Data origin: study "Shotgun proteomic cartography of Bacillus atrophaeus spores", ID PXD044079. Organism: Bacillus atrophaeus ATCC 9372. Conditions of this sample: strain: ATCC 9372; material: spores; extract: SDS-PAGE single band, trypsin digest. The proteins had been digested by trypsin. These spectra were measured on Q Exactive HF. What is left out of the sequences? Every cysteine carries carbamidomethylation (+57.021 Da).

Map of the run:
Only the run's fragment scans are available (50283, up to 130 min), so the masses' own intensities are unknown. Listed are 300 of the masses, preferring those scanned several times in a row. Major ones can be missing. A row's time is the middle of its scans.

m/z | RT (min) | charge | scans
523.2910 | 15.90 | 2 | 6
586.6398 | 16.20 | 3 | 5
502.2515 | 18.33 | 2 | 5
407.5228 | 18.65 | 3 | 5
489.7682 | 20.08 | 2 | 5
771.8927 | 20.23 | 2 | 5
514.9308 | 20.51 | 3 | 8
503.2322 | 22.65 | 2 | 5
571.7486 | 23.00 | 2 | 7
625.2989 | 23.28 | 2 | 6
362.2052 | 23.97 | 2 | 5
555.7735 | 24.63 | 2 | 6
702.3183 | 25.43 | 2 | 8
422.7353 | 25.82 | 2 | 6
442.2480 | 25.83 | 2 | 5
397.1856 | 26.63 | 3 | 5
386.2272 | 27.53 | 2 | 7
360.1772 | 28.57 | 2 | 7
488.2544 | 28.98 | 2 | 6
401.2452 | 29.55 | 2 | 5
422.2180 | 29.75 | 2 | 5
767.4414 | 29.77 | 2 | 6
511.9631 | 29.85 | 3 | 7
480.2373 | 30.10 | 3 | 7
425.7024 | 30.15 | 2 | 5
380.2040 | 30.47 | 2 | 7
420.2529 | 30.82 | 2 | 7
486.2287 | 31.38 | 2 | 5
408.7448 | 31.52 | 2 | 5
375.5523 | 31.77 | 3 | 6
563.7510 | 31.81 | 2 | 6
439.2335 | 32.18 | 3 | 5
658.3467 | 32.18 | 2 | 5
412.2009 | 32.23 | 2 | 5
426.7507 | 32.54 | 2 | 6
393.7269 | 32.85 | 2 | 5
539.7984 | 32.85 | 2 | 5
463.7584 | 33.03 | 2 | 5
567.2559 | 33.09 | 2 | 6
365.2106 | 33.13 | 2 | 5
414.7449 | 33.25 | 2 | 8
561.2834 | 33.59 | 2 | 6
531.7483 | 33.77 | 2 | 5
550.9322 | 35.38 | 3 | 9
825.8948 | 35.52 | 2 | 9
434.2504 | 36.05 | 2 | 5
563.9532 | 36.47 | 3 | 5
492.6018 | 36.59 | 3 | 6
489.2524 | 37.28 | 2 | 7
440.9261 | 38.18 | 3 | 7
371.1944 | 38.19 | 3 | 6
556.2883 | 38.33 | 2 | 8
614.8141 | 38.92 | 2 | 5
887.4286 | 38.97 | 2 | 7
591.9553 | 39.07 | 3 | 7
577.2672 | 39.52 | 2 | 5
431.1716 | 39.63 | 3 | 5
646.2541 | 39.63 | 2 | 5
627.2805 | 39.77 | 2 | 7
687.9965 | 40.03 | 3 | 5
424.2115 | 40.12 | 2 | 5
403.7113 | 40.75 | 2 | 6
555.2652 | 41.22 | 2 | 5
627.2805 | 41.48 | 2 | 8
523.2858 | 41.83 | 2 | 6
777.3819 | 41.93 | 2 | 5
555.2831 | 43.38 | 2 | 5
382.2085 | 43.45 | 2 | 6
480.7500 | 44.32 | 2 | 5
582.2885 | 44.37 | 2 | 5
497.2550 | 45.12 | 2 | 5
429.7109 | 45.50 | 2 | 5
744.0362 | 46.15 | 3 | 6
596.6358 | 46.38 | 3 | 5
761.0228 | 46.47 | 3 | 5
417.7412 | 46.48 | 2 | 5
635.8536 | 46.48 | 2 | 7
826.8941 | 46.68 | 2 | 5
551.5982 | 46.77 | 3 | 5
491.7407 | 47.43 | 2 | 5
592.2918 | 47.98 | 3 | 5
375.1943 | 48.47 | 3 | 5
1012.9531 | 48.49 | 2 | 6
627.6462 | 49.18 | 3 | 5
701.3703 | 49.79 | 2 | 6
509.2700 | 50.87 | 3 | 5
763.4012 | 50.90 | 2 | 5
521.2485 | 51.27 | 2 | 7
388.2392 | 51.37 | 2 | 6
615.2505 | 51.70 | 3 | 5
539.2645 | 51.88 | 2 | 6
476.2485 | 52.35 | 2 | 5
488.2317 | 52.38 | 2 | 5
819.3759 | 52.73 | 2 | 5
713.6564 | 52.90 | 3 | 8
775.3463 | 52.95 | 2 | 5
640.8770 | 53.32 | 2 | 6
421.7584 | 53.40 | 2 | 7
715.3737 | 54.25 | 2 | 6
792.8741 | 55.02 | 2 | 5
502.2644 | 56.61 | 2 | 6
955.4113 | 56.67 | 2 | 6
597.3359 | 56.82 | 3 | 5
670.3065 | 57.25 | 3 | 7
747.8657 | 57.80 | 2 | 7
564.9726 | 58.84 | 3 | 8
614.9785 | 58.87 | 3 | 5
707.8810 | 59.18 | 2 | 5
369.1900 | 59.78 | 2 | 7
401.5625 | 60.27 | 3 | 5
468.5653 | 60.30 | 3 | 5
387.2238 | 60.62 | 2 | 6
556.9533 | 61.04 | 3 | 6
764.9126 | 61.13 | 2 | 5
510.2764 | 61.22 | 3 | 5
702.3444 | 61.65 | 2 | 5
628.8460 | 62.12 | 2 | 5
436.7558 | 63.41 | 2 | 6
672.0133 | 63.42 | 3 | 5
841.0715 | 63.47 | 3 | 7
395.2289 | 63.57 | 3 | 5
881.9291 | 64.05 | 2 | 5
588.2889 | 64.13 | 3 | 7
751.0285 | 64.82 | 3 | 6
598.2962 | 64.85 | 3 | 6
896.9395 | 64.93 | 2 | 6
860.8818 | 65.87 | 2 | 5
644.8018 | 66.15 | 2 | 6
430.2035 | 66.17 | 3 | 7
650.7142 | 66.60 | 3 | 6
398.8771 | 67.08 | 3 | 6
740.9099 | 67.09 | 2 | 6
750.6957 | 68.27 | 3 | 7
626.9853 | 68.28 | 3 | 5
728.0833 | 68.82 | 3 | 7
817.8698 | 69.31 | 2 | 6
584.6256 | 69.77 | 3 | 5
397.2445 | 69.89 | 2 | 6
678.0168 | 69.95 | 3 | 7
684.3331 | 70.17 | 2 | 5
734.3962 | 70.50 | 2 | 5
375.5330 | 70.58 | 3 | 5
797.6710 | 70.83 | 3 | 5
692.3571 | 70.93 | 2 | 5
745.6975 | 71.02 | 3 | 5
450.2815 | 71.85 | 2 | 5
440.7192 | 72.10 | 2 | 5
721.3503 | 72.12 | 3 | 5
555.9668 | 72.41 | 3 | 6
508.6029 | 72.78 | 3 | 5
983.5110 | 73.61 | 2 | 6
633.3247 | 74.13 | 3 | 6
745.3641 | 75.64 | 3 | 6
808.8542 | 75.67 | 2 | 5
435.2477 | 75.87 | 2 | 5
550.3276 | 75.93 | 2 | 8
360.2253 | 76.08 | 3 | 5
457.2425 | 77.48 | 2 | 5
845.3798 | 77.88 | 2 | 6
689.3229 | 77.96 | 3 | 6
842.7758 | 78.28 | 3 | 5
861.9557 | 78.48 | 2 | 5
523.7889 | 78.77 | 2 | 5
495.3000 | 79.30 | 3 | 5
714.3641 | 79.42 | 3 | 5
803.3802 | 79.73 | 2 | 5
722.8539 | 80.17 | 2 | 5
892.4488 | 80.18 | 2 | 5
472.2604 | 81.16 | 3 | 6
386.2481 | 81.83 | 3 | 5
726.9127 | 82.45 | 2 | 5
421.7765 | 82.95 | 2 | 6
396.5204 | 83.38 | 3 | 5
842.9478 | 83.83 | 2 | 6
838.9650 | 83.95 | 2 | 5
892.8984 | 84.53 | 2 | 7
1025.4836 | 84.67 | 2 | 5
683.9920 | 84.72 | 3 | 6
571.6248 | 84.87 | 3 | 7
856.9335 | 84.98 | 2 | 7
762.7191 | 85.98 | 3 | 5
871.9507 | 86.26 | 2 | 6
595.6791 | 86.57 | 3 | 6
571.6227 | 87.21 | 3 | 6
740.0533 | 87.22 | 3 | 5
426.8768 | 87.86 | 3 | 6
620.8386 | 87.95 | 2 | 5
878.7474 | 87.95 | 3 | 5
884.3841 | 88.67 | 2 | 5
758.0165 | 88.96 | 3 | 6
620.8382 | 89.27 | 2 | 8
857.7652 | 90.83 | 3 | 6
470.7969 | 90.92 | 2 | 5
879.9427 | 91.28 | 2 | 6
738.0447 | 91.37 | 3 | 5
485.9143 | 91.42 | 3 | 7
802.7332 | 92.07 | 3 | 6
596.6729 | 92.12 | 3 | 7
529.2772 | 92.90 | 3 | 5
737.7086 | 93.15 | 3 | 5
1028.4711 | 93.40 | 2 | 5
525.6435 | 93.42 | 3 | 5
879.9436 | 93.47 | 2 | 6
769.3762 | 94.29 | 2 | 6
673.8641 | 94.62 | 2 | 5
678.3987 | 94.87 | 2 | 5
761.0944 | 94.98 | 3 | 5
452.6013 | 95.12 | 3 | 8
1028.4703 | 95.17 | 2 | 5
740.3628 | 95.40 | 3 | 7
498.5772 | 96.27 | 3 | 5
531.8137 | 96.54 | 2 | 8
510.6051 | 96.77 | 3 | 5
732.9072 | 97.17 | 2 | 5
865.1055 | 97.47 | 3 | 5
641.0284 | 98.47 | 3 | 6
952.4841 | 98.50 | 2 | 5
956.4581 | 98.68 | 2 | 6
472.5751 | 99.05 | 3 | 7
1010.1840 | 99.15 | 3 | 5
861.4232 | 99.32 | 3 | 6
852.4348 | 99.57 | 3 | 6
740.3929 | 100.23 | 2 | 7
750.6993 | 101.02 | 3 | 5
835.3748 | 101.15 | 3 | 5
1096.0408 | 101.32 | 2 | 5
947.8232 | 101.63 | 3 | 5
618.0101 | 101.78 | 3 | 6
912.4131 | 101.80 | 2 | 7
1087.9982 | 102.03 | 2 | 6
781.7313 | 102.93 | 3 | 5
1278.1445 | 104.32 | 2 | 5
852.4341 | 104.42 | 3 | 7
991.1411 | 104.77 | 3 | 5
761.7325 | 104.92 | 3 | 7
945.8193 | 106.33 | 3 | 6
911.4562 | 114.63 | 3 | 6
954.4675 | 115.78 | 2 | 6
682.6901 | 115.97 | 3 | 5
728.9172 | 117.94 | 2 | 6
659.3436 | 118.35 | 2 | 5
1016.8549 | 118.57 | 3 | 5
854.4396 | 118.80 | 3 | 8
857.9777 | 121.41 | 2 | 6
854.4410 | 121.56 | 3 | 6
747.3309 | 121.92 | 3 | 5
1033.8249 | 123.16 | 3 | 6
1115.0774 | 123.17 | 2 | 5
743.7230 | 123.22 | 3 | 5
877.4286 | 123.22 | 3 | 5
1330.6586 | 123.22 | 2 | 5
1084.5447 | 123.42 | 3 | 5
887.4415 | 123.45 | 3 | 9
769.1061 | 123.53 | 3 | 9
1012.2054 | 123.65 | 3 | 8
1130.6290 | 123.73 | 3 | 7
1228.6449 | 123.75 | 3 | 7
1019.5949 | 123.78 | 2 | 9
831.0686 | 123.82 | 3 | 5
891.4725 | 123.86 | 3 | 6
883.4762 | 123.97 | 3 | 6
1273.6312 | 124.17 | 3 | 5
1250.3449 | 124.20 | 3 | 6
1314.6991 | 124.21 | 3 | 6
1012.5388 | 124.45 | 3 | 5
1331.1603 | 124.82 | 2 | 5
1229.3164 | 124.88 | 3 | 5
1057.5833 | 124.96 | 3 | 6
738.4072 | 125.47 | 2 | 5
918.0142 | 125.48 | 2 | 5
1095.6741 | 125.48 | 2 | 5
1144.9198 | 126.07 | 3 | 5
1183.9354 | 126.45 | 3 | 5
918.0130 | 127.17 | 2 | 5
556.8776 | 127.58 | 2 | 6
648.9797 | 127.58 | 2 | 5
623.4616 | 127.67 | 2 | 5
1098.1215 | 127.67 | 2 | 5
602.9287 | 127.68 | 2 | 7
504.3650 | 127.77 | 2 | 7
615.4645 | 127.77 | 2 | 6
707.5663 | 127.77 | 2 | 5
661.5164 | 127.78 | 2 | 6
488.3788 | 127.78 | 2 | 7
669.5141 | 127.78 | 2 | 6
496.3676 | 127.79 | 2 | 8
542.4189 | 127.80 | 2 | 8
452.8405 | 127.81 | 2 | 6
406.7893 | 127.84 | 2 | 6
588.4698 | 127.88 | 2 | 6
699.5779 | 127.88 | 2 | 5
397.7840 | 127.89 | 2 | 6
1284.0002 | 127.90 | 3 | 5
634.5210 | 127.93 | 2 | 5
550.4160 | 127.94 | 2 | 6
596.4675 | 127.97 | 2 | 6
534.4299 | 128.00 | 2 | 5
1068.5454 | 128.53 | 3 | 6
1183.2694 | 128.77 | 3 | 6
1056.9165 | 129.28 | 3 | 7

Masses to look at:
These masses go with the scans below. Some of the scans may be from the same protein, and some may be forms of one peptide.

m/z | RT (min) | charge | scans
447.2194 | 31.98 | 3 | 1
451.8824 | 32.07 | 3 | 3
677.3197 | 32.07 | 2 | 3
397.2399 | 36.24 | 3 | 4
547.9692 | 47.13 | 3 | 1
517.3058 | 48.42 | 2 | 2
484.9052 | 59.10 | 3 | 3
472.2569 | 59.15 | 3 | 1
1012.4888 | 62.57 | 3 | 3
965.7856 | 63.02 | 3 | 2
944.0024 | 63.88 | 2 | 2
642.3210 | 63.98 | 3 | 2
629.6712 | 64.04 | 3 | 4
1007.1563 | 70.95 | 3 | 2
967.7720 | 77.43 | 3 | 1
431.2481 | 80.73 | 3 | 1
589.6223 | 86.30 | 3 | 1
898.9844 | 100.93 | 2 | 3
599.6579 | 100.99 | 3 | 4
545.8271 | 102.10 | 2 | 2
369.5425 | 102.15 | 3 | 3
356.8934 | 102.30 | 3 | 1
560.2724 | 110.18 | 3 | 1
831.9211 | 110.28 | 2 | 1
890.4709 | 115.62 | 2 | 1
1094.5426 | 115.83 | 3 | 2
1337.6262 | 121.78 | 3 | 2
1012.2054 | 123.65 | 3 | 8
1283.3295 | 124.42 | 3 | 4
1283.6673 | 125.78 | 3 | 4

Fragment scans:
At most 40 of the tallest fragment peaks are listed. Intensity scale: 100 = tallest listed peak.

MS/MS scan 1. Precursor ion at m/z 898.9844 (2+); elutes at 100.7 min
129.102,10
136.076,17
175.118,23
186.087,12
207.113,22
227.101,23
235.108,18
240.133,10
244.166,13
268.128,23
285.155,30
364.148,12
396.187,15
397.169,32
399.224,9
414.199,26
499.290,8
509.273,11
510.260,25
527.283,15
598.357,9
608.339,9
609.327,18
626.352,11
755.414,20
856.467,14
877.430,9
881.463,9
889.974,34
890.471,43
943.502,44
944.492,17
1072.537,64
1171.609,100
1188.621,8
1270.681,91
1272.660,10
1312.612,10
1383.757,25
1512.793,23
Putative peptide: QGVEIVVESTGFFTKR
Confidence: 99%
Protein: Glyceraldehyde-3-phosphate dehydrogenase (BATR1942_14955, A0ABM5M1G9)
Peak labels: 175.12 y1, 186.09 b2, 268.13 b3-NH3, 285.16 b3, 396.19 b4-H2O, 397.17 b4-NH3, 399.22 internal-GVEI, 414.20 b4, 499.29 a5, 509.27 b5-H2O, 510.26 b5-NH3, 527.28 b5, 598.36 a6, 608.34 b6-H2O, 609.33 b6-NH3, 626.35 b6, 755.41 y6, 856.47 y7, 889.97 precursor-H2O^2+, 890.47 precursor-NH3^2+, 943.50 y8, 1072.54 y9, 1171.61 y10, 1270.68 y11, 1383.76 y12, 1512.79 y13

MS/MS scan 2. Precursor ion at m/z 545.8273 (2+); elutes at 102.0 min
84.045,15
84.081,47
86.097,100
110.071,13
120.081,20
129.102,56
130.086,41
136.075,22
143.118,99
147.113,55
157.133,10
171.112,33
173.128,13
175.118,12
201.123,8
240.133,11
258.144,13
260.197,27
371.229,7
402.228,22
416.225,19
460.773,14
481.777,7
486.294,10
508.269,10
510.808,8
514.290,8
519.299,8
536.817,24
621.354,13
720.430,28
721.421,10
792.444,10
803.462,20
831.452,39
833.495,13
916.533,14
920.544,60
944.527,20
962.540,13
Putative peptide: AVSLVLPELK with a sodium ion in place of a proton (+21.982 Da); the site is not settled
Confidence: 90%
Protein: Glyceraldehyde-3-phosphate dehydrogenase (BATR1942_14955, A0ABM5M1G9)
Peak labels: 84.08 Imm-K-NH3, 86.10 Imm-L/I, 129.10 y1-H2O, 130.09 y1-NH3, 143.12 a2, 147.11 y1, 171.11 b2, 173.13 internal-SL-CO, 201.12 internal-SL, 240.13 b3-H2O, 258.14 b3, 260.20 y2, 371.23 b4, 460.77 y8^2+, 508.27 y4, 536.82 precursor-H2O^2+, 621.35 y5, 720.43 y6, 803.46 a8, 831.45 b8, 833.50 y7, 920.54 y8, 944.53 b9

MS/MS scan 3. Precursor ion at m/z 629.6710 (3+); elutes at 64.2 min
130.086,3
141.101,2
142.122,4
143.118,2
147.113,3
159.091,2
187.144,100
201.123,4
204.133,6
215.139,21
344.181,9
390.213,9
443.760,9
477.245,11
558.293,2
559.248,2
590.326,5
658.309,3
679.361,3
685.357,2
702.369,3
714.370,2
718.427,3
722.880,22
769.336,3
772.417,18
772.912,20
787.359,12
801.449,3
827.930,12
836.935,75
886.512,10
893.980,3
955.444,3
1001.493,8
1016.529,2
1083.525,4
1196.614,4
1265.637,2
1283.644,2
Putative peptide: TIEVSAERDPAKLSWGK
Confidence: 99%
Protein: Glyceraldehyde-3-phosphate dehydrogenase (BATR1942_14955, A0ABM5M1G9)
Peak labels: 130.09 y1-NH3, 147.11 y1, 159.09 Imm-W, 187.14 a2, 201.12 internal-LS, 204.13 y2, 215.14 b2, 344.18 b3, 390.21 y3, 443.76 y8^2+, 477.25 y4, 558.29 y15^3+, 590.33 y5, 679.36 y12^2+, 714.37 y13-NH3^2+, 718.43 y6, 722.88 y13^2+, 772.42 y14^2+, 772.91 y14^2+ iso1, 827.93 y15-H2O^2+, 836.94 y15^2+, 886.51 y8, 1001.49 b9

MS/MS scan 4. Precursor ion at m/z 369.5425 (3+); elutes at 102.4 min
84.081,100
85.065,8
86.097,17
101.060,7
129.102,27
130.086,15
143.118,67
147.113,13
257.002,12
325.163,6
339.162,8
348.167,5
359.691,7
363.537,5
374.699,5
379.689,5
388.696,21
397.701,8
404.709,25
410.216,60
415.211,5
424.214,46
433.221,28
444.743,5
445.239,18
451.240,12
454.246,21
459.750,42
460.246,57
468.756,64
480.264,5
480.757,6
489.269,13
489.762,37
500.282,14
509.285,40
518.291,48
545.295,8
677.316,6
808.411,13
Putative peptide: unidentified

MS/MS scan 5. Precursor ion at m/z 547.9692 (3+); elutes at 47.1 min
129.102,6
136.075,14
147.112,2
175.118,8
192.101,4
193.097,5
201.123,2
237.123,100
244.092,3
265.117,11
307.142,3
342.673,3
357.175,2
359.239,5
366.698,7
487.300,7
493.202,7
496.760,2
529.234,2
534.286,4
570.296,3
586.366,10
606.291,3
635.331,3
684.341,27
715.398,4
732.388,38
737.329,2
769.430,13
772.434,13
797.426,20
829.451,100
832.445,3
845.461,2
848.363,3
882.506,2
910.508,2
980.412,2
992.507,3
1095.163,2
Putative peptide: ARAAAENIIPTSTGAAK
Confidence: 90%
Protein: Glyceraldehyde-3-phosphate dehydrogenase (BATR1942_14955, A0ABM5M1G9)
Peak labels: 129.10 y1-H2O, 147.11 y1, 201.12 y2-NH3, 342.67 b7^2+, 357.18 internal-ENI, 366.70 y8^2+, 534.29 y6, 570.30 b6, 635.33 y7, 684.34 b7, 732.39 y8, 769.43 a8, 797.43 b8, 845.46 y9, 882.51 a9, 910.51 b9
Probable co-eluting peptide: TYGGEVQAIR (2+), giving 175.12 y1, 265.12 b2, 359.24 y3, 487.30 y4, 586.37 y5, 772.43 y7, 829.45 y8, 992.51 y9

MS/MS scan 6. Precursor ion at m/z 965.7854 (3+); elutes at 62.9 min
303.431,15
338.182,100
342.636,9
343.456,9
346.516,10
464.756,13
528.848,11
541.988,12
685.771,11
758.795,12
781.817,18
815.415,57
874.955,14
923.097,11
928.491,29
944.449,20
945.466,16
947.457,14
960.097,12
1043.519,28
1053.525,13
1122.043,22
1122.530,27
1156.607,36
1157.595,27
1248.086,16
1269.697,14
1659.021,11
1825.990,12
Putative peptide: GM[Oxidation]M[Oxidation]TTVHSYTNDQQILDLPHKDYR
Confidence: 90%
Protein: Glyceraldehyde-3-phosphate dehydrogenase (BATR1942_14955, A0ABM5M1G9)
Peak labels: 338.18 y2, 464.76 y7^2+, 685.77 b12^2+, 815.42 y6, 928.49 y7, 944.45 precursor-CH4SO^3+, 960.10 precursor-NH3^3+, 1043.52 y8, 1053.53 y17^2+, 1122.04 y18^2+, 1156.61 y9, 1269.70 y10

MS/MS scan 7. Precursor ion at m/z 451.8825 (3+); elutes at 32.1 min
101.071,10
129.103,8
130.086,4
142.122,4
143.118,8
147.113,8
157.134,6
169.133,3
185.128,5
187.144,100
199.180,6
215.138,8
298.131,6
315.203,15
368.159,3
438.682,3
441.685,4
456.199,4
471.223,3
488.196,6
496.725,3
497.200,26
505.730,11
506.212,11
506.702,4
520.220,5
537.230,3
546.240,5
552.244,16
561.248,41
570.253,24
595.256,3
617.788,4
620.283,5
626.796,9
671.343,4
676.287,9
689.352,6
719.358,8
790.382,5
Against scan 3, the neutral mass is about 533.37 Da lighter. The peaks in common include that scan's b2 and y1. Shifted by that mass, divided by the ion's charge: scan 3's y13^2+ to 456.20 (y8^2+ here), y14^2+ to 505.73 (y9^2+ here), y15^2+ to 570.25 (y10^2+ here).
Putative peptide: TIEVSAERDPAK and a calcium ion in place of two protons (+37.947 Da), position not fixed by the fragments
Confidence: 90%
Protein: Glyceraldehyde-3-phosphate dehydrogenase (BATR1942_14955, A0ABM5M1G9)
Peak labels: 129.10 y1-H2O, 130.09 y1-NH3, 147.11 y1, 187.14 a2, 215.14 b2, 315.20 y3, 368.16 y6-H2O^2+, 456.20 y8^2+, 496.73 y9-H2O^2+, 505.73 y9^2+, 520.22 b9^2+, 561.25 y10-H2O^2+, 570.25 y10^2+, 595.26 b11-H2O^2+, 617.79 y11-H2O^2+, 626.80 y11^2+

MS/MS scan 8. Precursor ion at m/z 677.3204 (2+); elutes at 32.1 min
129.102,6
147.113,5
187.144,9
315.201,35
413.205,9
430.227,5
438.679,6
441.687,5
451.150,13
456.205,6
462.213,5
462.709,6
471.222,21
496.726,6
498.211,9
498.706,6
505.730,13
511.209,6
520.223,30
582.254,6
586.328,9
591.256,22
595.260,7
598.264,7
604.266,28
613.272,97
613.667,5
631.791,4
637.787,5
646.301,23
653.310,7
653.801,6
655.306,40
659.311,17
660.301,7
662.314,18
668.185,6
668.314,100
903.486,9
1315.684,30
The same neutral mass as scan 7, at another charge and at about the same time. A modification may sit on another residue here, which would move the fragments between the two sites. Recurring here: scan 7's b9^2+, y1, y3 and y9^2+.
Putative peptide: TIEVSAERDPAK with a calcium ion in place of two protons (+37.947 Da); the site is not settled
Confidence: 90%
Protein: Glyceraldehyde-3-phosphate dehydrogenase (BATR1942_14955, A0ABM5M1G9)
Peak labels: 129.10 y1-H2O, 147.11 y1, 187.14 a2, 315.20 y3, 413.21 y4-NH3, 430.23 y4, 462.71 b8^2+, 496.73 y9-H2O^2+, 505.73 y9^2+, 511.21 b9-H2O^2+, 520.22 b9^2+, 586.33 y5, 595.26 b11-H2O^2+, 604.27 b11^2+, 668.31 precursor-H2O^2+

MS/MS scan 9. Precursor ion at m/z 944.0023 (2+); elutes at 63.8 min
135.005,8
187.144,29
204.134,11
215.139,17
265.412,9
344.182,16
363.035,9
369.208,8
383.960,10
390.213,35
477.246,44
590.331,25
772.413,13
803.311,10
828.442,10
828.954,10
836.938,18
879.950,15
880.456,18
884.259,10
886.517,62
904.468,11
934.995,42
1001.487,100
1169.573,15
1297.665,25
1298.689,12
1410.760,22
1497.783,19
The same neutral mass as scan 3, at another charge and at about the same time. The peaks in common include scan 3's b9, y2, y3, y4, y5, y8, y14^2+ and y15^2+.
Putative peptide: TIEVSAERDPAKLSWGK
Confidence: 99%
Protein: Glyceraldehyde-3-phosphate dehydrogenase (BATR1942_14955, A0ABM5M1G9)
Peak labels: 187.14 a2, 204.13 y2, 215.14 b2, 344.18 b3, 390.21 y3, 477.25 y4, 590.33 y5, 772.41 y14^2+, 836.94 y15^2+, 886.52 y8, 935.00 precursor-H2O^2+, 1001.49 b9, 1169.57 b11, 1297.67 b12, 1410.76 b13, 1497.78 b14

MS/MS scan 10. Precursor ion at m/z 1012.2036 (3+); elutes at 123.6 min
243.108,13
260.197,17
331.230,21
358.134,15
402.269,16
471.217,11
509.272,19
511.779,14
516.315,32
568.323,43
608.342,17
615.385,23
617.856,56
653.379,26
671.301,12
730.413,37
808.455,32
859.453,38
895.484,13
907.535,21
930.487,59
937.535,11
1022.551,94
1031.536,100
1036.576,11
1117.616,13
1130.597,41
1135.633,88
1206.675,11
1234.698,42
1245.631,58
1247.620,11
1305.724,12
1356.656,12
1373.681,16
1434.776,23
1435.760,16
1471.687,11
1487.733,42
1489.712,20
Putative peptide: VPTPNVSLVDLVAELNQDVTAEDVNAALK
Confidence: 95%
Protein: Glyceraldehyde-3-phosphate dehydrogenase (BATR1942_14955, A0ABM5M1G9)
Peak labels: 243.11 internal-NQ, 260.20 y2, 331.23 y3, 358.13 internal-NQD, 402.27 y4, 471.22 internal-LNQD, 509.27 b5, 516.32 y5, 608.34 b6, 615.39 y6, 730.41 y7, 808.46 b8, 859.45 y8, 907.54 b9, 930.49 y9, 1022.55 b10, 1031.54 y10, 1117.62 b11-H2O, 1130.60 y11, 1135.63 b11, 1234.70 b12, 1245.63 y12, 1305.72 b13, 1356.66 y13-NH3, 1373.68 y13, 1434.78 b14, 1487.73 y14

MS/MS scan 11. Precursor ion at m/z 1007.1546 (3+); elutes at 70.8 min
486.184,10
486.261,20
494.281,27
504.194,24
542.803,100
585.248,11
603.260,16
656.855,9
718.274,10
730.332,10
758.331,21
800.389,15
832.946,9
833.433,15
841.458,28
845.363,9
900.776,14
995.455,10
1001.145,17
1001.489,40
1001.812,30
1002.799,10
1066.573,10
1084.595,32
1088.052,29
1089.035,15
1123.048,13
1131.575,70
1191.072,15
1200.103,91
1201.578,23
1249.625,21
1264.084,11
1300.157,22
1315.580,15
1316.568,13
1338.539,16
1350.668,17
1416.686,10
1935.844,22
Putative peptide: GMMTTVHSYTNDQQILDLPHKDYRR
Confidence: 90%
Protein: Glyceraldehyde-3-phosphate dehydrogenase (BATR1942_14955, A0ABM5M1G9)
Peak labels: 486.26 y7^2+, 494.28 y3, 504.19 b5-H2O, 542.80 y8^2+, 603.26 b6-H2O, 656.86 y10^2+, 730.33 a7, 758.33 b7, 832.95 y13-NH3^2+, 841.46 y13^2+, 845.36 b8, 1001.15 precursor-H2O^3+, 1001.49 precursor-NH3^3+, 1066.57 y8-H2O, 1084.60 y8, 1088.05 y17^2+, 1123.05 y18-NH3^2+, 1131.58 y18^2+, 1191.07 y19-H2O^2+, 1200.10 y19^2+, 1249.63 y20^2+, 1300.16 y21^2+, 1338.54 b12, 1350.67 y22^2+, 1935.84 b17

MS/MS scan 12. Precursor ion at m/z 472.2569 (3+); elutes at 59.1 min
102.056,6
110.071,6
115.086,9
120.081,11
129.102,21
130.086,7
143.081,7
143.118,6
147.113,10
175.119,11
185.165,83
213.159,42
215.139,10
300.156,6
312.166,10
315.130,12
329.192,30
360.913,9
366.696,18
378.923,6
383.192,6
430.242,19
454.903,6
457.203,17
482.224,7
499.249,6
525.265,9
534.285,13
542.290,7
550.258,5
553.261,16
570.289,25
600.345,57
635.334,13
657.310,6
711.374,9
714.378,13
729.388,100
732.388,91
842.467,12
Against scan 5, the neutral mass is about 227.14 Da lighter. Recurring here: scan 5's y1, y6, y7, y8 and y8^2+. Shifted by that mass: that scan's b7 to 457.20 (b5 here), b8 to 570.29 (b6 here).
Putative peptide: AAAENIIPTSTGAAK
Confidence: 99%
Protein: Glyceraldehyde-3-phosphate dehydrogenase (BATR1942_14955, A0ABM5M1G9)
Peak labels: 102.06 Imm-E, 115.09 a2, 129.10 y1-H2O, 130.09 y1-NH3, 143.08 b2, 147.11 y1, 315.13 internal-AEN, 366.70 y8^2+, 457.20 b5, 534.29 y6, 542.29 a6, 553.26 b6-NH3, 570.29 b6, 635.33 y7, 714.38 y8-H2O, 732.39 y8

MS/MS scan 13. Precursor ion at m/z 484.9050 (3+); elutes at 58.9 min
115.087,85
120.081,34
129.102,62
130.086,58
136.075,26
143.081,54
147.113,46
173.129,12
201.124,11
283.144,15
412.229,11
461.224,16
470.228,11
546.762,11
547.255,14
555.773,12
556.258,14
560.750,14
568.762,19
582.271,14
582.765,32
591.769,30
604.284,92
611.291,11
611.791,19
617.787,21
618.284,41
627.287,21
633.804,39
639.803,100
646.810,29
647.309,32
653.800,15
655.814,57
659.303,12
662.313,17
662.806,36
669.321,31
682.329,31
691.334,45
Putative peptide: not identified

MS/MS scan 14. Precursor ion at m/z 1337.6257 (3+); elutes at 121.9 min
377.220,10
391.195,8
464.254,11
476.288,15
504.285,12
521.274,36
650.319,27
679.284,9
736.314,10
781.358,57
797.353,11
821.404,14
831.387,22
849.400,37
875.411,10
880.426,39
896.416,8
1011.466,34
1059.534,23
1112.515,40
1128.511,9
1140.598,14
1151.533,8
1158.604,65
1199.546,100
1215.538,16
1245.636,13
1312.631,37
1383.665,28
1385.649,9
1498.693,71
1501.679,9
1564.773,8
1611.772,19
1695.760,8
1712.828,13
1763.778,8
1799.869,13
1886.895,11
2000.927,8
Putative peptide: GILGYSEEP[Oxidation]LVSGDYNGNQNSSTIDALSTMVMEGSMVK with an M+1 precursor
Confidence: 90%
Protein: Glyceraldehyde-3-phosphate dehydrogenase (BATR1942_14955, A0ABM5M1G9)
Peak labels: 377.22 y3, 464.25 y4, 476.29 a5, 504.29 b5, 521.27 y5, 650.32 y6, 781.36 y7, 821.40 a8, 831.39 b8-H2O, 849.40 b8, 880.43 y8, 1011.47 y9, 1112.52 y10, 1199.55 y11, 1312.63 y12, 1383.67 y13, 1498.69 y14, 1611.77 y15, 1712.83 y16, 1799.87 y17, 1886.90 y18, 2000.93 y19

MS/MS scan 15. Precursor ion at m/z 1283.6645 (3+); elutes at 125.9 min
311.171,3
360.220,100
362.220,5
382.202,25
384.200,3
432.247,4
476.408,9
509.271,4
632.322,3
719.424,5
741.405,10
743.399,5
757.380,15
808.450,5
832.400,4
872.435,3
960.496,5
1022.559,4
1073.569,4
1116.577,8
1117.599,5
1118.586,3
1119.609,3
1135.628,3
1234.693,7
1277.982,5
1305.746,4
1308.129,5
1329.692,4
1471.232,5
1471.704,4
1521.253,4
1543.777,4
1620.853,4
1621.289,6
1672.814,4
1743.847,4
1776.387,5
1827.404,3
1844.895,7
Compared with scan 10, this peptide measures about 814.38 Da heavier. The peaks in common include that scan's b5, b8, b10, b11, b12 and b13.
Putative peptide: VPTPNVSLVDLVAELN[Deamidated]QDVTAEDVNAALKEAAEGDLK
Confidence: 65%
Not ruled out: VPTPNVSLVDLVAELNQ[Deamidated]DVTAEDVNAALKEAAEGDLK, probability 25%
The site of the modification is ambiguous.
Protein: Glyceraldehyde-3-phosphate dehydrogenase (BATR1942_14955, A0ABM5M1G9)
Peak labels (first sequence): 311.17 internal-PNV, 432.25 y4, 509.27 b5, 632.32 y6, 808.45 b8, 832.40 y8, 872.44 y17^2+, 960.50 y9, 1022.56 b10, 1073.57 y10, 1117.60 b11-H2O, 1118.59 b11-NH3, 1135.63 b11, 1234.69 b12, 1277.98 precursor-NH3^3+, 1305.75 b13, 1308.13 y25^2+, 1329.69 y13, 1471.70 y28^2+, 1521.25 y29^2+, 1543.78 y15, 1621.29 y31^2+, 1672.81 y16, 1743.85 y17, 1776.39 y34^2+, 1844.90 y18

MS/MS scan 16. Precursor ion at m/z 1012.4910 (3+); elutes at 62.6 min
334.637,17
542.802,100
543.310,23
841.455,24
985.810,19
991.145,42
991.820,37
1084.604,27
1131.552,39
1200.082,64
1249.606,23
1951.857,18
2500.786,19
Putative peptide: GMM[Oxidation]TTVHSYTNDQQILDLPHKDYRR
Confidence: 30%
Not ruled out: GM[Oxidation]MTTVHSYTNDQQILDLPHKDYRR, probability 30%; another sequence or form, probability 40%
The site of the modification is ambiguous.
Protein: Glyceraldehyde-3-phosphate dehydrogenase (BATR1942_14955, A0ABM5M1G9), if the peptide is right
Peak labels (first sequence): 542.80 y8^2+, 841.46 y13^2+, 991.15 precursor-CH4SO^3+, 1084.60 y8, 1131.55 y18^2+, 1200.08 y19^2+, 1249.61 y20^2+, 1951.86 b17

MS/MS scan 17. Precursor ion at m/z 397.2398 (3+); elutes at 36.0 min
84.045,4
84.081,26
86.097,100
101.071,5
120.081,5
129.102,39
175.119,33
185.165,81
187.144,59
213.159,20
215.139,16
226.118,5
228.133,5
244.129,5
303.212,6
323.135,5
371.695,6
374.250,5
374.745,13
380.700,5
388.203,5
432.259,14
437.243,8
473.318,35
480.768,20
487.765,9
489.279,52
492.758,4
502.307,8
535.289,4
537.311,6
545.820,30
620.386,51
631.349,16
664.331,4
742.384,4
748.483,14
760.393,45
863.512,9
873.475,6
Putative peptide: VLNDKFGIKR
Confidence: 99%
Protein: Glyceraldehyde-3-phosphate dehydrogenase (BATR1942_14955, A0ABM5M1G9)
Peak labels: 84.08 Imm-K-NH3, 86.10 Imm-L/I, 120.08 Imm-F, 175.12 y1, 185.17 a2, 213.16 b2, 228.13 internal-LN, 244.13 internal-DK, 303.21 y2, 374.75 y6^2+, 432.26 y7^2+, 473.32 y4, 480.77 y8-NH3^2+, 489.28 y8^2+, 537.31 y9-NH3^2+, 545.82 y9^2+, 620.39 y5, 748.48 y6, 863.51 y7
Probable co-eluting peptide: VLTIEEQAKR (3+), giving 374.25 y3, 502.31 y4, 631.35 y5, 760.39 y6, 873.48 y7

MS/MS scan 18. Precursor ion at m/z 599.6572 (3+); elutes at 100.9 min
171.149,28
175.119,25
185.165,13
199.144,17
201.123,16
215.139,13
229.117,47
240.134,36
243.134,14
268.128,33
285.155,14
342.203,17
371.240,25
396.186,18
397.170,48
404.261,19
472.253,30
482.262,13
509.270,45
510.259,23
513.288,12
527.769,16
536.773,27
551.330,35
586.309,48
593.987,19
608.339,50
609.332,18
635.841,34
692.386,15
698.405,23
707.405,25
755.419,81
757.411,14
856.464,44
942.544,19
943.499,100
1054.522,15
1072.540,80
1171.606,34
Same neutral mass as scan 1, in a different charge state and at about the same time. Shared peaks include scan 1's b3, y1, y6, y7, y8, y9 and y10.
Putative peptide: QGVEIVVESTGFFTKR
Confidence: 99%
Protein: Glyceraldehyde-3-phosphate dehydrogenase (BATR1942_14955, A0ABM5M1G9)
Peak labels: 171.15 internal-VV-CO, 175.12 y1, 199.14 internal-VV, 201.12 internal-VE-CO, 215.14 internal-EI-CO, 229.12 internal-VE, 243.13 internal-EI, 268.13 b3-NH3, 285.16 b3, 342.20 internal-VEI, 396.19 b4-H2O, 397.17 b4-NH3, 404.26 y3, 472.25 y8^2+, 509.27 b5-H2O, 510.26 b5-NH3, 527.77 y9-H2O^2+, 536.77 y9^2+, 551.33 y4, 586.31 y10^2+, 608.34 b6-H2O, 635.84 y11^2+, 692.39 y12^2+, 707.41 b7-H2O, 755.42 y6, 856.46 y7, 943.50 y8, 1054.52 y9-H2O, 1072.54 y9, 1171.61 y10

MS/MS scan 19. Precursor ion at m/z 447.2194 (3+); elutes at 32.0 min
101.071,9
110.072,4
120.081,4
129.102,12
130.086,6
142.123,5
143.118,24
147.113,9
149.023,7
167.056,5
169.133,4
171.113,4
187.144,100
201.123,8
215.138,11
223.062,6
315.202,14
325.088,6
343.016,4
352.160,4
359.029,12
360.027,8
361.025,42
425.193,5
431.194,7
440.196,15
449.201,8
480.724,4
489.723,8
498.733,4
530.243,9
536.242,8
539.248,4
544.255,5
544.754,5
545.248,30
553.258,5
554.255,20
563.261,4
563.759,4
Putative peptide: TIEVSAERDPAK, carrying an aluminium ion in place of three protons (+23.958 Da) at an undetermined site
Confidence: 40%
Not ruled out: another sequence or form, probability 60%
Protein: Glyceraldehyde-3-phosphate dehydrogenase (BATR1942_14955, A0ABM5M1G9), if the peptide is right
Peak labels: 129.10 y1-H2O, 130.09 y1-NH3, 147.11 y1, 187.14 a2, 201.12 y2-NH3, 215.14 b2, 315.20 y3, 440.20 y8-H2O^2+, 449.20 y8^2+, 489.72 y9-H2O^2+, 498.73 y9^2+, 554.26 y10-H2O^2+, 563.26 y10^2+, 563.76 y10^2+ iso1

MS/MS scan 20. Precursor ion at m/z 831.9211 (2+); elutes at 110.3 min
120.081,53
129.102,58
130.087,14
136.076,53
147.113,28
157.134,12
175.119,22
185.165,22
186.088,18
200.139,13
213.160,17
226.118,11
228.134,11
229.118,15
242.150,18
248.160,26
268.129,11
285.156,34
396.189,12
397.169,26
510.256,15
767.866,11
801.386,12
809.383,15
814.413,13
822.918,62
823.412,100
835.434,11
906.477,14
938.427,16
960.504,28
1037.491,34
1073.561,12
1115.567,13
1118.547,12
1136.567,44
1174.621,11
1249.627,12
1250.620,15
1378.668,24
Compared with scan 18, this peptide measures about 134.12 Da lighter. The peaks in common include scan 18's b3. Moved by the same mass: scan 18's y9 to 938.43 (y8 here), y10 to 1037.49 (y9 here).
Putative peptide: QGVEIVVESTGFFTK with a sodium ion in place of a proton (+21.982 Da) (unlocalised)
Confidence: 90%
Protein: Glyceraldehyde-3-phosphate dehydrogenase (BATR1942_14955, A0ABM5M1G9)
Peak labels: 120.08 Imm-F, 129.10 y1-H2O, 130.09 y1-NH3, 147.11 y1, 185.17 internal-IV-CO, 186.09 b2, 213.16 internal-IV, 229.12 internal-VE, 248.16 y2, 268.13 b3-NH3, 285.16 b3, 396.19 b4-H2O, 397.17 b4-NH3, 510.26 b5-NH3, 822.92 precursor-H2O^2+, 823.41 precursor-NH3^2+, 938.43 y8, 1037.49 y9, 1118.55 y10-H2O, 1136.57 y10, 1249.63 y11, 1250.62 b12-H2O, 1378.67 y12

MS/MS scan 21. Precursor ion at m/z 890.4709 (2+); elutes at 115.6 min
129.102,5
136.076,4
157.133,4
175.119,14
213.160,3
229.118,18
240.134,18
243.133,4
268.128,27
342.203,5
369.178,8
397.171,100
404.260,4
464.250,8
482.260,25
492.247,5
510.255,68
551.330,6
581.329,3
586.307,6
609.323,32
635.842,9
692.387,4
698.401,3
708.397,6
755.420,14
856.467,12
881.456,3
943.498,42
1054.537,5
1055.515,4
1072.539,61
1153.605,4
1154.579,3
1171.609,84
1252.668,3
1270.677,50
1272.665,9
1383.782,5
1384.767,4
Against scan 18, this peptide measures about 17.02 Da lighter. The peaks in common include that scan's y6, y7, y8, y9, y10, y10^2+, y11^2+ and y12^2+. Shifted by that mass: scan 18's b3 to 268.13.
Putative peptide: [Gln->pyro-Glu]-QGVEIVVESTGFFTKR
Confidence: 99%
Protein: Glyceraldehyde-3-phosphate dehydrogenase (BATR1942_14955, A0ABM5M1G9)
Peak labels: 175.12 y1, 213.16 internal-IV, 229.12 internal-VE, 240.13 a3, 243.13 internal-EI, 268.13 b3, 342.20 internal-VEI, 369.18 a4, 397.17 b4, 404.26 y3, 482.26 a5, 492.25 b5-H2O, 510.26 b5, 551.33 y4, 581.33 a6, 586.31 y10^2+, 609.32 b6, 635.84 y11^2+, 692.39 y12^2+, 698.40 y5, 708.40 b7, 755.42 y6, 856.47 y7, 881.46 precursor-H2O^2+, 943.50 y8, 1054.54 y9-H2O, 1055.52 y9-NH3, 1072.54 y9, 1153.61 y10-H2O, 1154.58 y10-NH3, 1171.61 y10, 1252.67 y11-H2O, 1270.68 y11

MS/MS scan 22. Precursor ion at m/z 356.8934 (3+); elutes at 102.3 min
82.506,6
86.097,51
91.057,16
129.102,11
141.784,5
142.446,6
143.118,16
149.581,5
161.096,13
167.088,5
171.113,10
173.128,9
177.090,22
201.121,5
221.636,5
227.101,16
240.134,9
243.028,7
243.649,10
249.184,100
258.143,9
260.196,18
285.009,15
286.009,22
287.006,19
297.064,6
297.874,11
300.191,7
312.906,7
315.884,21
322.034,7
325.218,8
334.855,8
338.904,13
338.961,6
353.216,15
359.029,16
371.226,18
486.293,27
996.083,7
Compared with scan 2, this peptide measures about 21.98 Da lighter. Recurring here: that scan's b2, b3, b4 and y2. Moved by the same mass: scan 2's y4 to 486.29.
Putative peptide: AVSLVLPELK
Confidence: 99%
Protein: Glyceraldehyde-3-phosphate dehydrogenase (BATR1942_14955, A0ABM5M1G9)
Peak labels: 86.10 Imm-L/I, 129.10 y1-H2O, 143.12 a2, 171.11 b2, 240.13 b3-H2O, 243.65 y4^2+, 258.14 b3, 260.20 y2, 300.19 y5^2+, 353.22 b4-H2O, 371.23 b4, 486.29 y4

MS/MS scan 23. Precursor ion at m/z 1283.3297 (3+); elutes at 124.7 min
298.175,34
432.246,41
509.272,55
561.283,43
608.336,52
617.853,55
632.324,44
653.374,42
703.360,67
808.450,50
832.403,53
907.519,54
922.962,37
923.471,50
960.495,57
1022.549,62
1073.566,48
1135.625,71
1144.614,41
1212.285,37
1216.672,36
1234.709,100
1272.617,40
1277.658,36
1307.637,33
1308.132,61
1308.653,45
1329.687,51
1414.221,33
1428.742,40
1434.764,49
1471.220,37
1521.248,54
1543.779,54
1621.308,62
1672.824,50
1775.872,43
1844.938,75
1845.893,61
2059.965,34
Against scan 10, the neutral mass is about 813.38 Da heavier. Shared peaks include scan 10's b5, b6, b8, b9, b10, b11, b12 and b14. Shifted by that mass: scan 10's y2 to 1073.57 (y10 here), y3 to 1144.61 (y11 here), y5 to 1329.69 (y13 here), y6 to 1428.74 (y14 here), y7 to 1543.78 (y15 here).
Putative peptide: VPTPNVSLVDLVAELNQDVTAEDVNAALKEAAEGDLK
Confidence: 99%
Protein: Glyceraldehyde-3-phosphate dehydrogenase (BATR1942_14955, A0ABM5M1G9)
Peak labels: 298.18 b3, 432.25 y4, 509.27 b5, 561.28 y5, 608.34 b6, 632.32 y6, 703.36 y7, 808.45 b8, 832.40 y8, 907.52 b9, 922.96 y18^2+, 923.47 y18^2+ iso1, 960.50 y9, 1022.55 b10, 1073.57 y10, 1135.63 b11, 1144.61 y11, 1216.67 b12-H2O, 1234.71 b12, 1277.66 precursor-NH3^3+, 1307.64 y25^2+, 1308.13 y25^2+ iso1, 1329.69 y13, 1428.74 y14, 1434.76 b14, 1471.22 y28^2+, 1543.78 y15, 1672.82 y16, 1775.87 y34^2+, 1844.94 y18

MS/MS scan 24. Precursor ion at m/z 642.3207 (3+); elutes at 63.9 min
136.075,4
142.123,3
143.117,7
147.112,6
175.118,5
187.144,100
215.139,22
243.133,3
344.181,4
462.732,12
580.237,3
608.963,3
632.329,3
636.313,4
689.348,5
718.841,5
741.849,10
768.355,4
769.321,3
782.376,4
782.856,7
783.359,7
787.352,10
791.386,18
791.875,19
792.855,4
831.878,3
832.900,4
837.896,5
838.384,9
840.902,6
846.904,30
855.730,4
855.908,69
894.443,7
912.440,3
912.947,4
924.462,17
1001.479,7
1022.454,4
Putative peptide: unassigned

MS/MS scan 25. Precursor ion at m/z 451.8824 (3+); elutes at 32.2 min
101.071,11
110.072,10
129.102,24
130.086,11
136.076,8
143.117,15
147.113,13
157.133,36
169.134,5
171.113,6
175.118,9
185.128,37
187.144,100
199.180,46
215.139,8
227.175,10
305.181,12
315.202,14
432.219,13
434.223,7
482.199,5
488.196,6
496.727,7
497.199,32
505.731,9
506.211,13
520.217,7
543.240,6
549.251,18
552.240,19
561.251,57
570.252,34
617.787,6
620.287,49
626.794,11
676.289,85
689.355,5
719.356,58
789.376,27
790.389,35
Putative peptide: TIEVSAERDPAK with a calcium ion in place of two protons (+37.947 Da) (unlocalised)
Confidence: 40%
Not ruled out: another sequence or form, probability 60%
Protein: Glyceraldehyde-3-phosphate dehydrogenase (BATR1942_14955, A0ABM5M1G9), if the peptide is right
Peak labels: 129.10 y1-H2O, 130.09 y1-NH3, 147.11 y1, 187.14 a2, 215.14 b2, 315.20 y3, 496.73 y9-H2O^2+, 505.73 y9^2+, 520.22 b9^2+, 561.25 y10-H2O^2+, 570.25 y10^2+, 617.79 y11-H2O^2+, 626.79 y11^2+

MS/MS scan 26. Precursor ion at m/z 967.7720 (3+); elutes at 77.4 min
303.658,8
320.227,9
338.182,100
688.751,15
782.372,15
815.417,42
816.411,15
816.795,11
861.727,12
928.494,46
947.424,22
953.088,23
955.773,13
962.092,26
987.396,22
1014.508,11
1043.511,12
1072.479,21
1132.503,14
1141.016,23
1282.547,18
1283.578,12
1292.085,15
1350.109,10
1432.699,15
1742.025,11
Putative peptide: GMMTTVHSYTNDQQILDLPHKDYR and a calcium ion in place of two protons (+37.947 Da), position not fixed by the fragments
Confidence: 40%
Not ruled out: another sequence or form, probability 60%
Protein: Glyceraldehyde-3-phosphate dehydrogenase (BATR1942_14955, A0ABM5M1G9), if the peptide is right
Peak labels: 338.18 y2, 688.75 b12^2+, 815.42 y6, 816.80 b14^2+, 928.49 y7, 947.42 y15^2+, 962.09 precursor-NH3^3+, 987.40 b17^2+, 1043.51 y8, 1072.48 y17^2+, 1132.50 y18-NH3^2+, 1141.02 y18^2+, 1282.55 b22^2+

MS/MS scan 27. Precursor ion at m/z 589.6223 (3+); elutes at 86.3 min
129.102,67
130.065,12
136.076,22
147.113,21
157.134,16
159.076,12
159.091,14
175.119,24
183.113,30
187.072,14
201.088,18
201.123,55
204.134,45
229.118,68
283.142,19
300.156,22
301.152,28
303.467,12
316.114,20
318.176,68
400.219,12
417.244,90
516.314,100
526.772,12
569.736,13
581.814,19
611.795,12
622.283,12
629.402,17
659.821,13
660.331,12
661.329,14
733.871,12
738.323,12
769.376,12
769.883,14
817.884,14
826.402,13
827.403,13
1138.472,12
Putative peptide: LDAEVSVDGNNLVVNGK plus an aluminium ion in place of three protons (+23.958 Da), site not determined
Confidence: 90%
Protein: Glyceraldehyde-3-phosphate dehydrogenase (BATR1942_14955, A0ABM5M1G9)
Peak labels: 129.10 y1-H2O, 147.11 y1, 159.08 internal-DA-CO, 187.07 internal-DA, 201.09 internal-AE, 201.12 a2, 204.13 y2, 229.12 b2, 300.16 b3, 301.15 y3-NH3, 316.11 internal-DAE, 318.18 y3, 400.22 y4-NH3, 417.24 y4, 516.31 y5, 611.80 y12-NH3^2+, 629.40 y6, 661.33 y13-NH3^2+, 769.88 y15^2+, 1138.47 b11

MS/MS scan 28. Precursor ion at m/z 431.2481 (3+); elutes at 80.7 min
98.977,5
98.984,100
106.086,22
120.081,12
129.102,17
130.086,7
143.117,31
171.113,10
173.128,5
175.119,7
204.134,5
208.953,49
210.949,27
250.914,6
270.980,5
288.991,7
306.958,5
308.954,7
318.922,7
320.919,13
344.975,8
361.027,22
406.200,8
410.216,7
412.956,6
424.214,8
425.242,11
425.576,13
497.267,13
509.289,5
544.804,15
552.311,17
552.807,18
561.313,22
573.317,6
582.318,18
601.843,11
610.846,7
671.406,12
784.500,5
Putative peptide: no confident match

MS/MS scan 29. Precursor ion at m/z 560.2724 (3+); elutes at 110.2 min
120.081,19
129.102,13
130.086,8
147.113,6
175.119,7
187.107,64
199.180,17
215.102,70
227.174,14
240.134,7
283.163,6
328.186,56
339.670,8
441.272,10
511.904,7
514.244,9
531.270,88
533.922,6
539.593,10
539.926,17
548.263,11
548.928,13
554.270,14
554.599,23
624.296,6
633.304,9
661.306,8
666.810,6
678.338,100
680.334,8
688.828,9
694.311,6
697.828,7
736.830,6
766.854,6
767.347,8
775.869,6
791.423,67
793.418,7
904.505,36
Putative peptide: QGVEIVVESTGFFTK with a calcium ion in place of two protons (+37.947 Da) (unlocalised)
Confidence: 30%
Not ruled out: another sequence or form, probability 70%
Protein: Glyceraldehyde-3-phosphate dehydrogenase (BATR1942_14955, A0ABM5M1G9), if the peptide is right
Peak labels: 120.08 Imm-F, 129.10 y1-H2O, 130.09 y1-NH3, 147.11 y1, 554.27 precursor-H2O^3+, 554.60 precursor-NH3^3+, 624.30 y11-H2O^2+, 633.30 y11^2+, 688.83 y12-H2O^2+, 697.83 y12^2+, 767.35 y14-NH3^2+, 775.87 y14^2+

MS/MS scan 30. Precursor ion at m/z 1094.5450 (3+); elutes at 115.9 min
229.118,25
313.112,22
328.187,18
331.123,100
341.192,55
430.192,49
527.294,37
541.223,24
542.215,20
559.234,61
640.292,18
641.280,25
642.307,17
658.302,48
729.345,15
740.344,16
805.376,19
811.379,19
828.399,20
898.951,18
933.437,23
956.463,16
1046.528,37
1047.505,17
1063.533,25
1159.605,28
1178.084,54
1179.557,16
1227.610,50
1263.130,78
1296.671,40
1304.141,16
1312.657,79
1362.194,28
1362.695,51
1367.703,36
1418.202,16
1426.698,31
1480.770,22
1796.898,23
Putative peptide: NSEVEVVAVNDLTDANMLAHLLQYDSVHGK
Confidence: 99%
Protein: Glyceraldehyde-3-phosphate dehydrogenase (BATR1942_14955, A0ABM5M1G9)
Peak labels: 229.12 internal-EV, 313.11 b3-H2O, 328.19 internal-VEV, 331.12 b3, 341.19 y3, 430.19 b4, 527.29 y5, 541.22 b5-H2O, 542.22 b5-NH3, 559.23 b5, 640.29 b6-H2O, 641.28 b6-NH3, 658.30 b6, 740.34 b7-NH3, 805.38 y7, 811.38 b8-NH3, 828.40 b8, 898.95 y16^2+, 933.44 y8, 956.46 y17^2+, 1046.53 y9, 1063.53 y19^2+, 1159.61 y10, 1178.08 y21^2+, 1227.61 y22^2+, 1263.13 y23^2+, 1296.67 y11, 1304.14 y24-NH3^2+, 1312.66 y24^2+, 1362.19 y25^2+, 1362.70 y25^2+ iso1, 1367.70 y12, 1418.20 y26-NH3^2+, 1426.70 y26^2+, 1480.77 y13, 1796.90 y16

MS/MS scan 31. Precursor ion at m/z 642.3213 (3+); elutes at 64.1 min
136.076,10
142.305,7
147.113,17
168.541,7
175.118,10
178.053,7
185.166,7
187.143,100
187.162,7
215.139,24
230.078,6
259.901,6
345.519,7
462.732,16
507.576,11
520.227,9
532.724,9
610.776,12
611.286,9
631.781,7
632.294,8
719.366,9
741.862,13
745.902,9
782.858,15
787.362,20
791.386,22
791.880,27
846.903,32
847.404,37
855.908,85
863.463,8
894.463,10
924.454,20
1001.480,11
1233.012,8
Putative peptide: unidentified

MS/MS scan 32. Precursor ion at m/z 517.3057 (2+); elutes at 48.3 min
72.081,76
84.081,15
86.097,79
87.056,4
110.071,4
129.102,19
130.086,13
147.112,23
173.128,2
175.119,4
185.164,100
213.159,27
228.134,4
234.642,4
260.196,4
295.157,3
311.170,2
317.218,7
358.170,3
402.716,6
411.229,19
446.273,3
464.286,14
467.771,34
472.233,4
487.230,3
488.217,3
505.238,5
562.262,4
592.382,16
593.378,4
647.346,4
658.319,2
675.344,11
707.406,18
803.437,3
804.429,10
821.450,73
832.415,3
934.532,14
Against scan 17, this peptide measures about 156.10 Da lighter. Shared peaks include that scan's b2. Moved by the same mass: that scan's y2 to 147.11 (y1 here), y4 to 317.22 (y3 here), y5 to 464.29 (y4 here), y6 to 592.38 (y5 here), y7 to 707.41 (y6 here).
Putative peptide: VLNDKFGIK
Confidence: 99%
Protein: Glyceraldehyde-3-phosphate dehydrogenase (BATR1942_14955, A0ABM5M1G9)
Peak labels: 72.08 Imm-V, 84.08 Imm-K-NH3, 86.10 Imm-L/I, 87.06 Imm-N, 129.10 y1-H2O, 130.09 y1-NH3, 147.11 y1, 185.16 a2, 213.16 b2, 228.13 internal-LN, 260.20 y2, 317.22 y3, 358.17 internal-NDK, 402.72 y7-NH3^2+, 411.23 y7^2+, 446.27 y4-H2O, 464.29 y4, 467.77 y8^2+, 505.24 internal-NDKF, 592.38 y5, 707.41 y6, 803.44 y7-H2O, 804.43 y7-NH3, 821.45 y7, 934.53 y8

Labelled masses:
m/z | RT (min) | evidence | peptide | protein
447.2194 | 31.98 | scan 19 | TIEVSAERDPAK plus an aluminium ion in place of three protons (+23.958 Da), site not determined (only a guess) | Glyceraldehyde-3-phosphate dehydrogenase (A0ABM5M1G9), if the peptide is right
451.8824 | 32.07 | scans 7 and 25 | TIEVSAERDPAK plus a calcium ion in place of two protons (+37.947 Da), site not determined | Glyceraldehyde-3-phosphate dehydrogenase (A0ABM5M1G9)
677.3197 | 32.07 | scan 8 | TIEVSAERDPAK with a calcium ion in place of two protons (+37.947 Da); the site is not settled | Glyceraldehyde-3-phosphate dehydrogenase (A0ABM5M1G9)
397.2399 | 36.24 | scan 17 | VLNDKFGIKR | Glyceraldehyde-3-phosphate dehydrogenase (A0ABM5M1G9)
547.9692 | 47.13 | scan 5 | ARAAAENIIPTSTGAAK | Glyceraldehyde-3-phosphate dehydrogenase (A0ABM5M1G9)
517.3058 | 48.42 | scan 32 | VLNDKFGIK | Glyceraldehyde-3-phosphate dehydrogenase (A0ABM5M1G9)
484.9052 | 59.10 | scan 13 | not assigned | -
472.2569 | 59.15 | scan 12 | AAAENIIPTSTGAAK | Glyceraldehyde-3-phosphate dehydrogenase (A0ABM5M1G9)
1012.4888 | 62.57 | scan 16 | GMM[Oxidation]TTVHSYTNDQQILDLPHKDYRR (only a guess) | Glyceraldehyde-3-phosphate dehydrogenase (A0ABM5M1G9), if the peptide is right
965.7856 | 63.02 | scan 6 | GM[Oxidation]M[Oxidation]TTVHSYTNDQQILDLPHKDYR | Glyceraldehyde-3-phosphate dehydrogenase (A0ABM5M1G9)
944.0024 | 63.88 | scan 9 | TIEVSAERDPAKLSWGK | Glyceraldehyde-3-phosphate dehydrogenase (A0ABM5M1G9)
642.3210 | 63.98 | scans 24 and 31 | not assigned | -
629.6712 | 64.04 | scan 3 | TIEVSAERDPAKLSWGK | Glyceraldehyde-3-phosphate dehydrogenase (A0ABM5M1G9)
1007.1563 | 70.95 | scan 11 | GMMTTVHSYTNDQQILDLPHKDYRR | Glyceraldehyde-3-phosphate dehydrogenase (A0ABM5M1G9)
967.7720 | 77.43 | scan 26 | GMMTTVHSYTNDQQILDLPHKDYR, carrying a calcium ion in place of two protons (+37.947 Da) at an undetermined site (only a guess) | Glyceraldehyde-3-phosphate dehydrogenase (A0ABM5M1G9), if the peptide is right
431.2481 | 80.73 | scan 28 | not assigned | -
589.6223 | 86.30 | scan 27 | LDAEVSVDGNNLVVNGK with an aluminium ion in place of three protons (+23.958 Da); the site is not settled | Glyceraldehyde-3-phosphate dehydrogenase (A0ABM5M1G9)
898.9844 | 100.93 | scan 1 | QGVEIVVESTGFFTKR | Glyceraldehyde-3-phosphate dehydrogenase (A0ABM5M1G9)
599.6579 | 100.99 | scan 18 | QGVEIVVESTGFFTKR | Glyceraldehyde-3-phosphate dehydrogenase (A0ABM5M1G9)
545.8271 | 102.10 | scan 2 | AVSLVLPELK and a sodium ion in place of a proton (+21.982 Da), position not fixed by the fragments | Glyceraldehyde-3-phosphate dehydrogenase (A0ABM5M1G9)
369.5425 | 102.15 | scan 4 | not assigned | -
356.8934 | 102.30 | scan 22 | AVSLVLPELK | Glyceraldehyde-3-phosphate dehydrogenase (A0ABM5M1G9)
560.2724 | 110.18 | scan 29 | QGVEIVVESTGFFTK plus a calcium ion in place of two protons (+37.947 Da), site not determined (only a guess) | Glyceraldehyde-3-phosphate dehydrogenase (A0ABM5M1G9), if the peptide is right
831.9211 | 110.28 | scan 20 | QGVEIVVESTGFFTK plus a sodium ion in place of a proton (+21.982 Da), site not determined | Glyceraldehyde-3-phosphate dehydrogenase (A0ABM5M1G9)
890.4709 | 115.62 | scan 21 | [Gln->pyro-Glu]-QGVEIVVESTGFFTKR | Glyceraldehyde-3-phosphate dehydrogenase (A0ABM5M1G9)
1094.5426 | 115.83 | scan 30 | NSEVEVVAVNDLTDANMLAHLLQYDSVHGK | Glyceraldehyde-3-phosphate dehydrogenase (A0ABM5M1G9)
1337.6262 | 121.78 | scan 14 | GILGYSEEP[Oxidation]LVSGDYNGNQNSSTIDALSTMVMEGSMVK with an M+1 precursor | Glyceraldehyde-3-phosphate dehydrogenase (A0ABM5M1G9)
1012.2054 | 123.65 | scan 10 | VPTPNVSLVDLVAELNQDVTAEDVNAALK | Glyceraldehyde-3-phosphate dehydrogenase (A0ABM5M1G9)
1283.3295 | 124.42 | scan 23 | VPTPNVSLVDLVAELNQDVTAEDVNAALKEAAEGDLK | Glyceraldehyde-3-phosphate dehydrogenase (A0ABM5M1G9)
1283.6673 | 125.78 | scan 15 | VPTPNVSLVDLVAELN[Deamidated]QDVTAEDVNAALKEAAEGDLK (site uncertain) | Glyceraldehyde-3-phosphate dehydrogenase (A0ABM5M1G9)

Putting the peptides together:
- Scans 1, 2, 3, 5, 6, 7, 8, 9, 10, 11, 12, 14, 15, 17, 18, 20, 21, 22, 23, 27, 30 and 32: 16 peptides of Glyceraldehyde-3-phosphate dehydrogenase (BATR1942_14955, A0ABM5M1G9). These scans cover residues 24-103, 163-224 and 234-308 of its 335 residues. Scans 16, 19, 25, 26 and 29 may belong here too.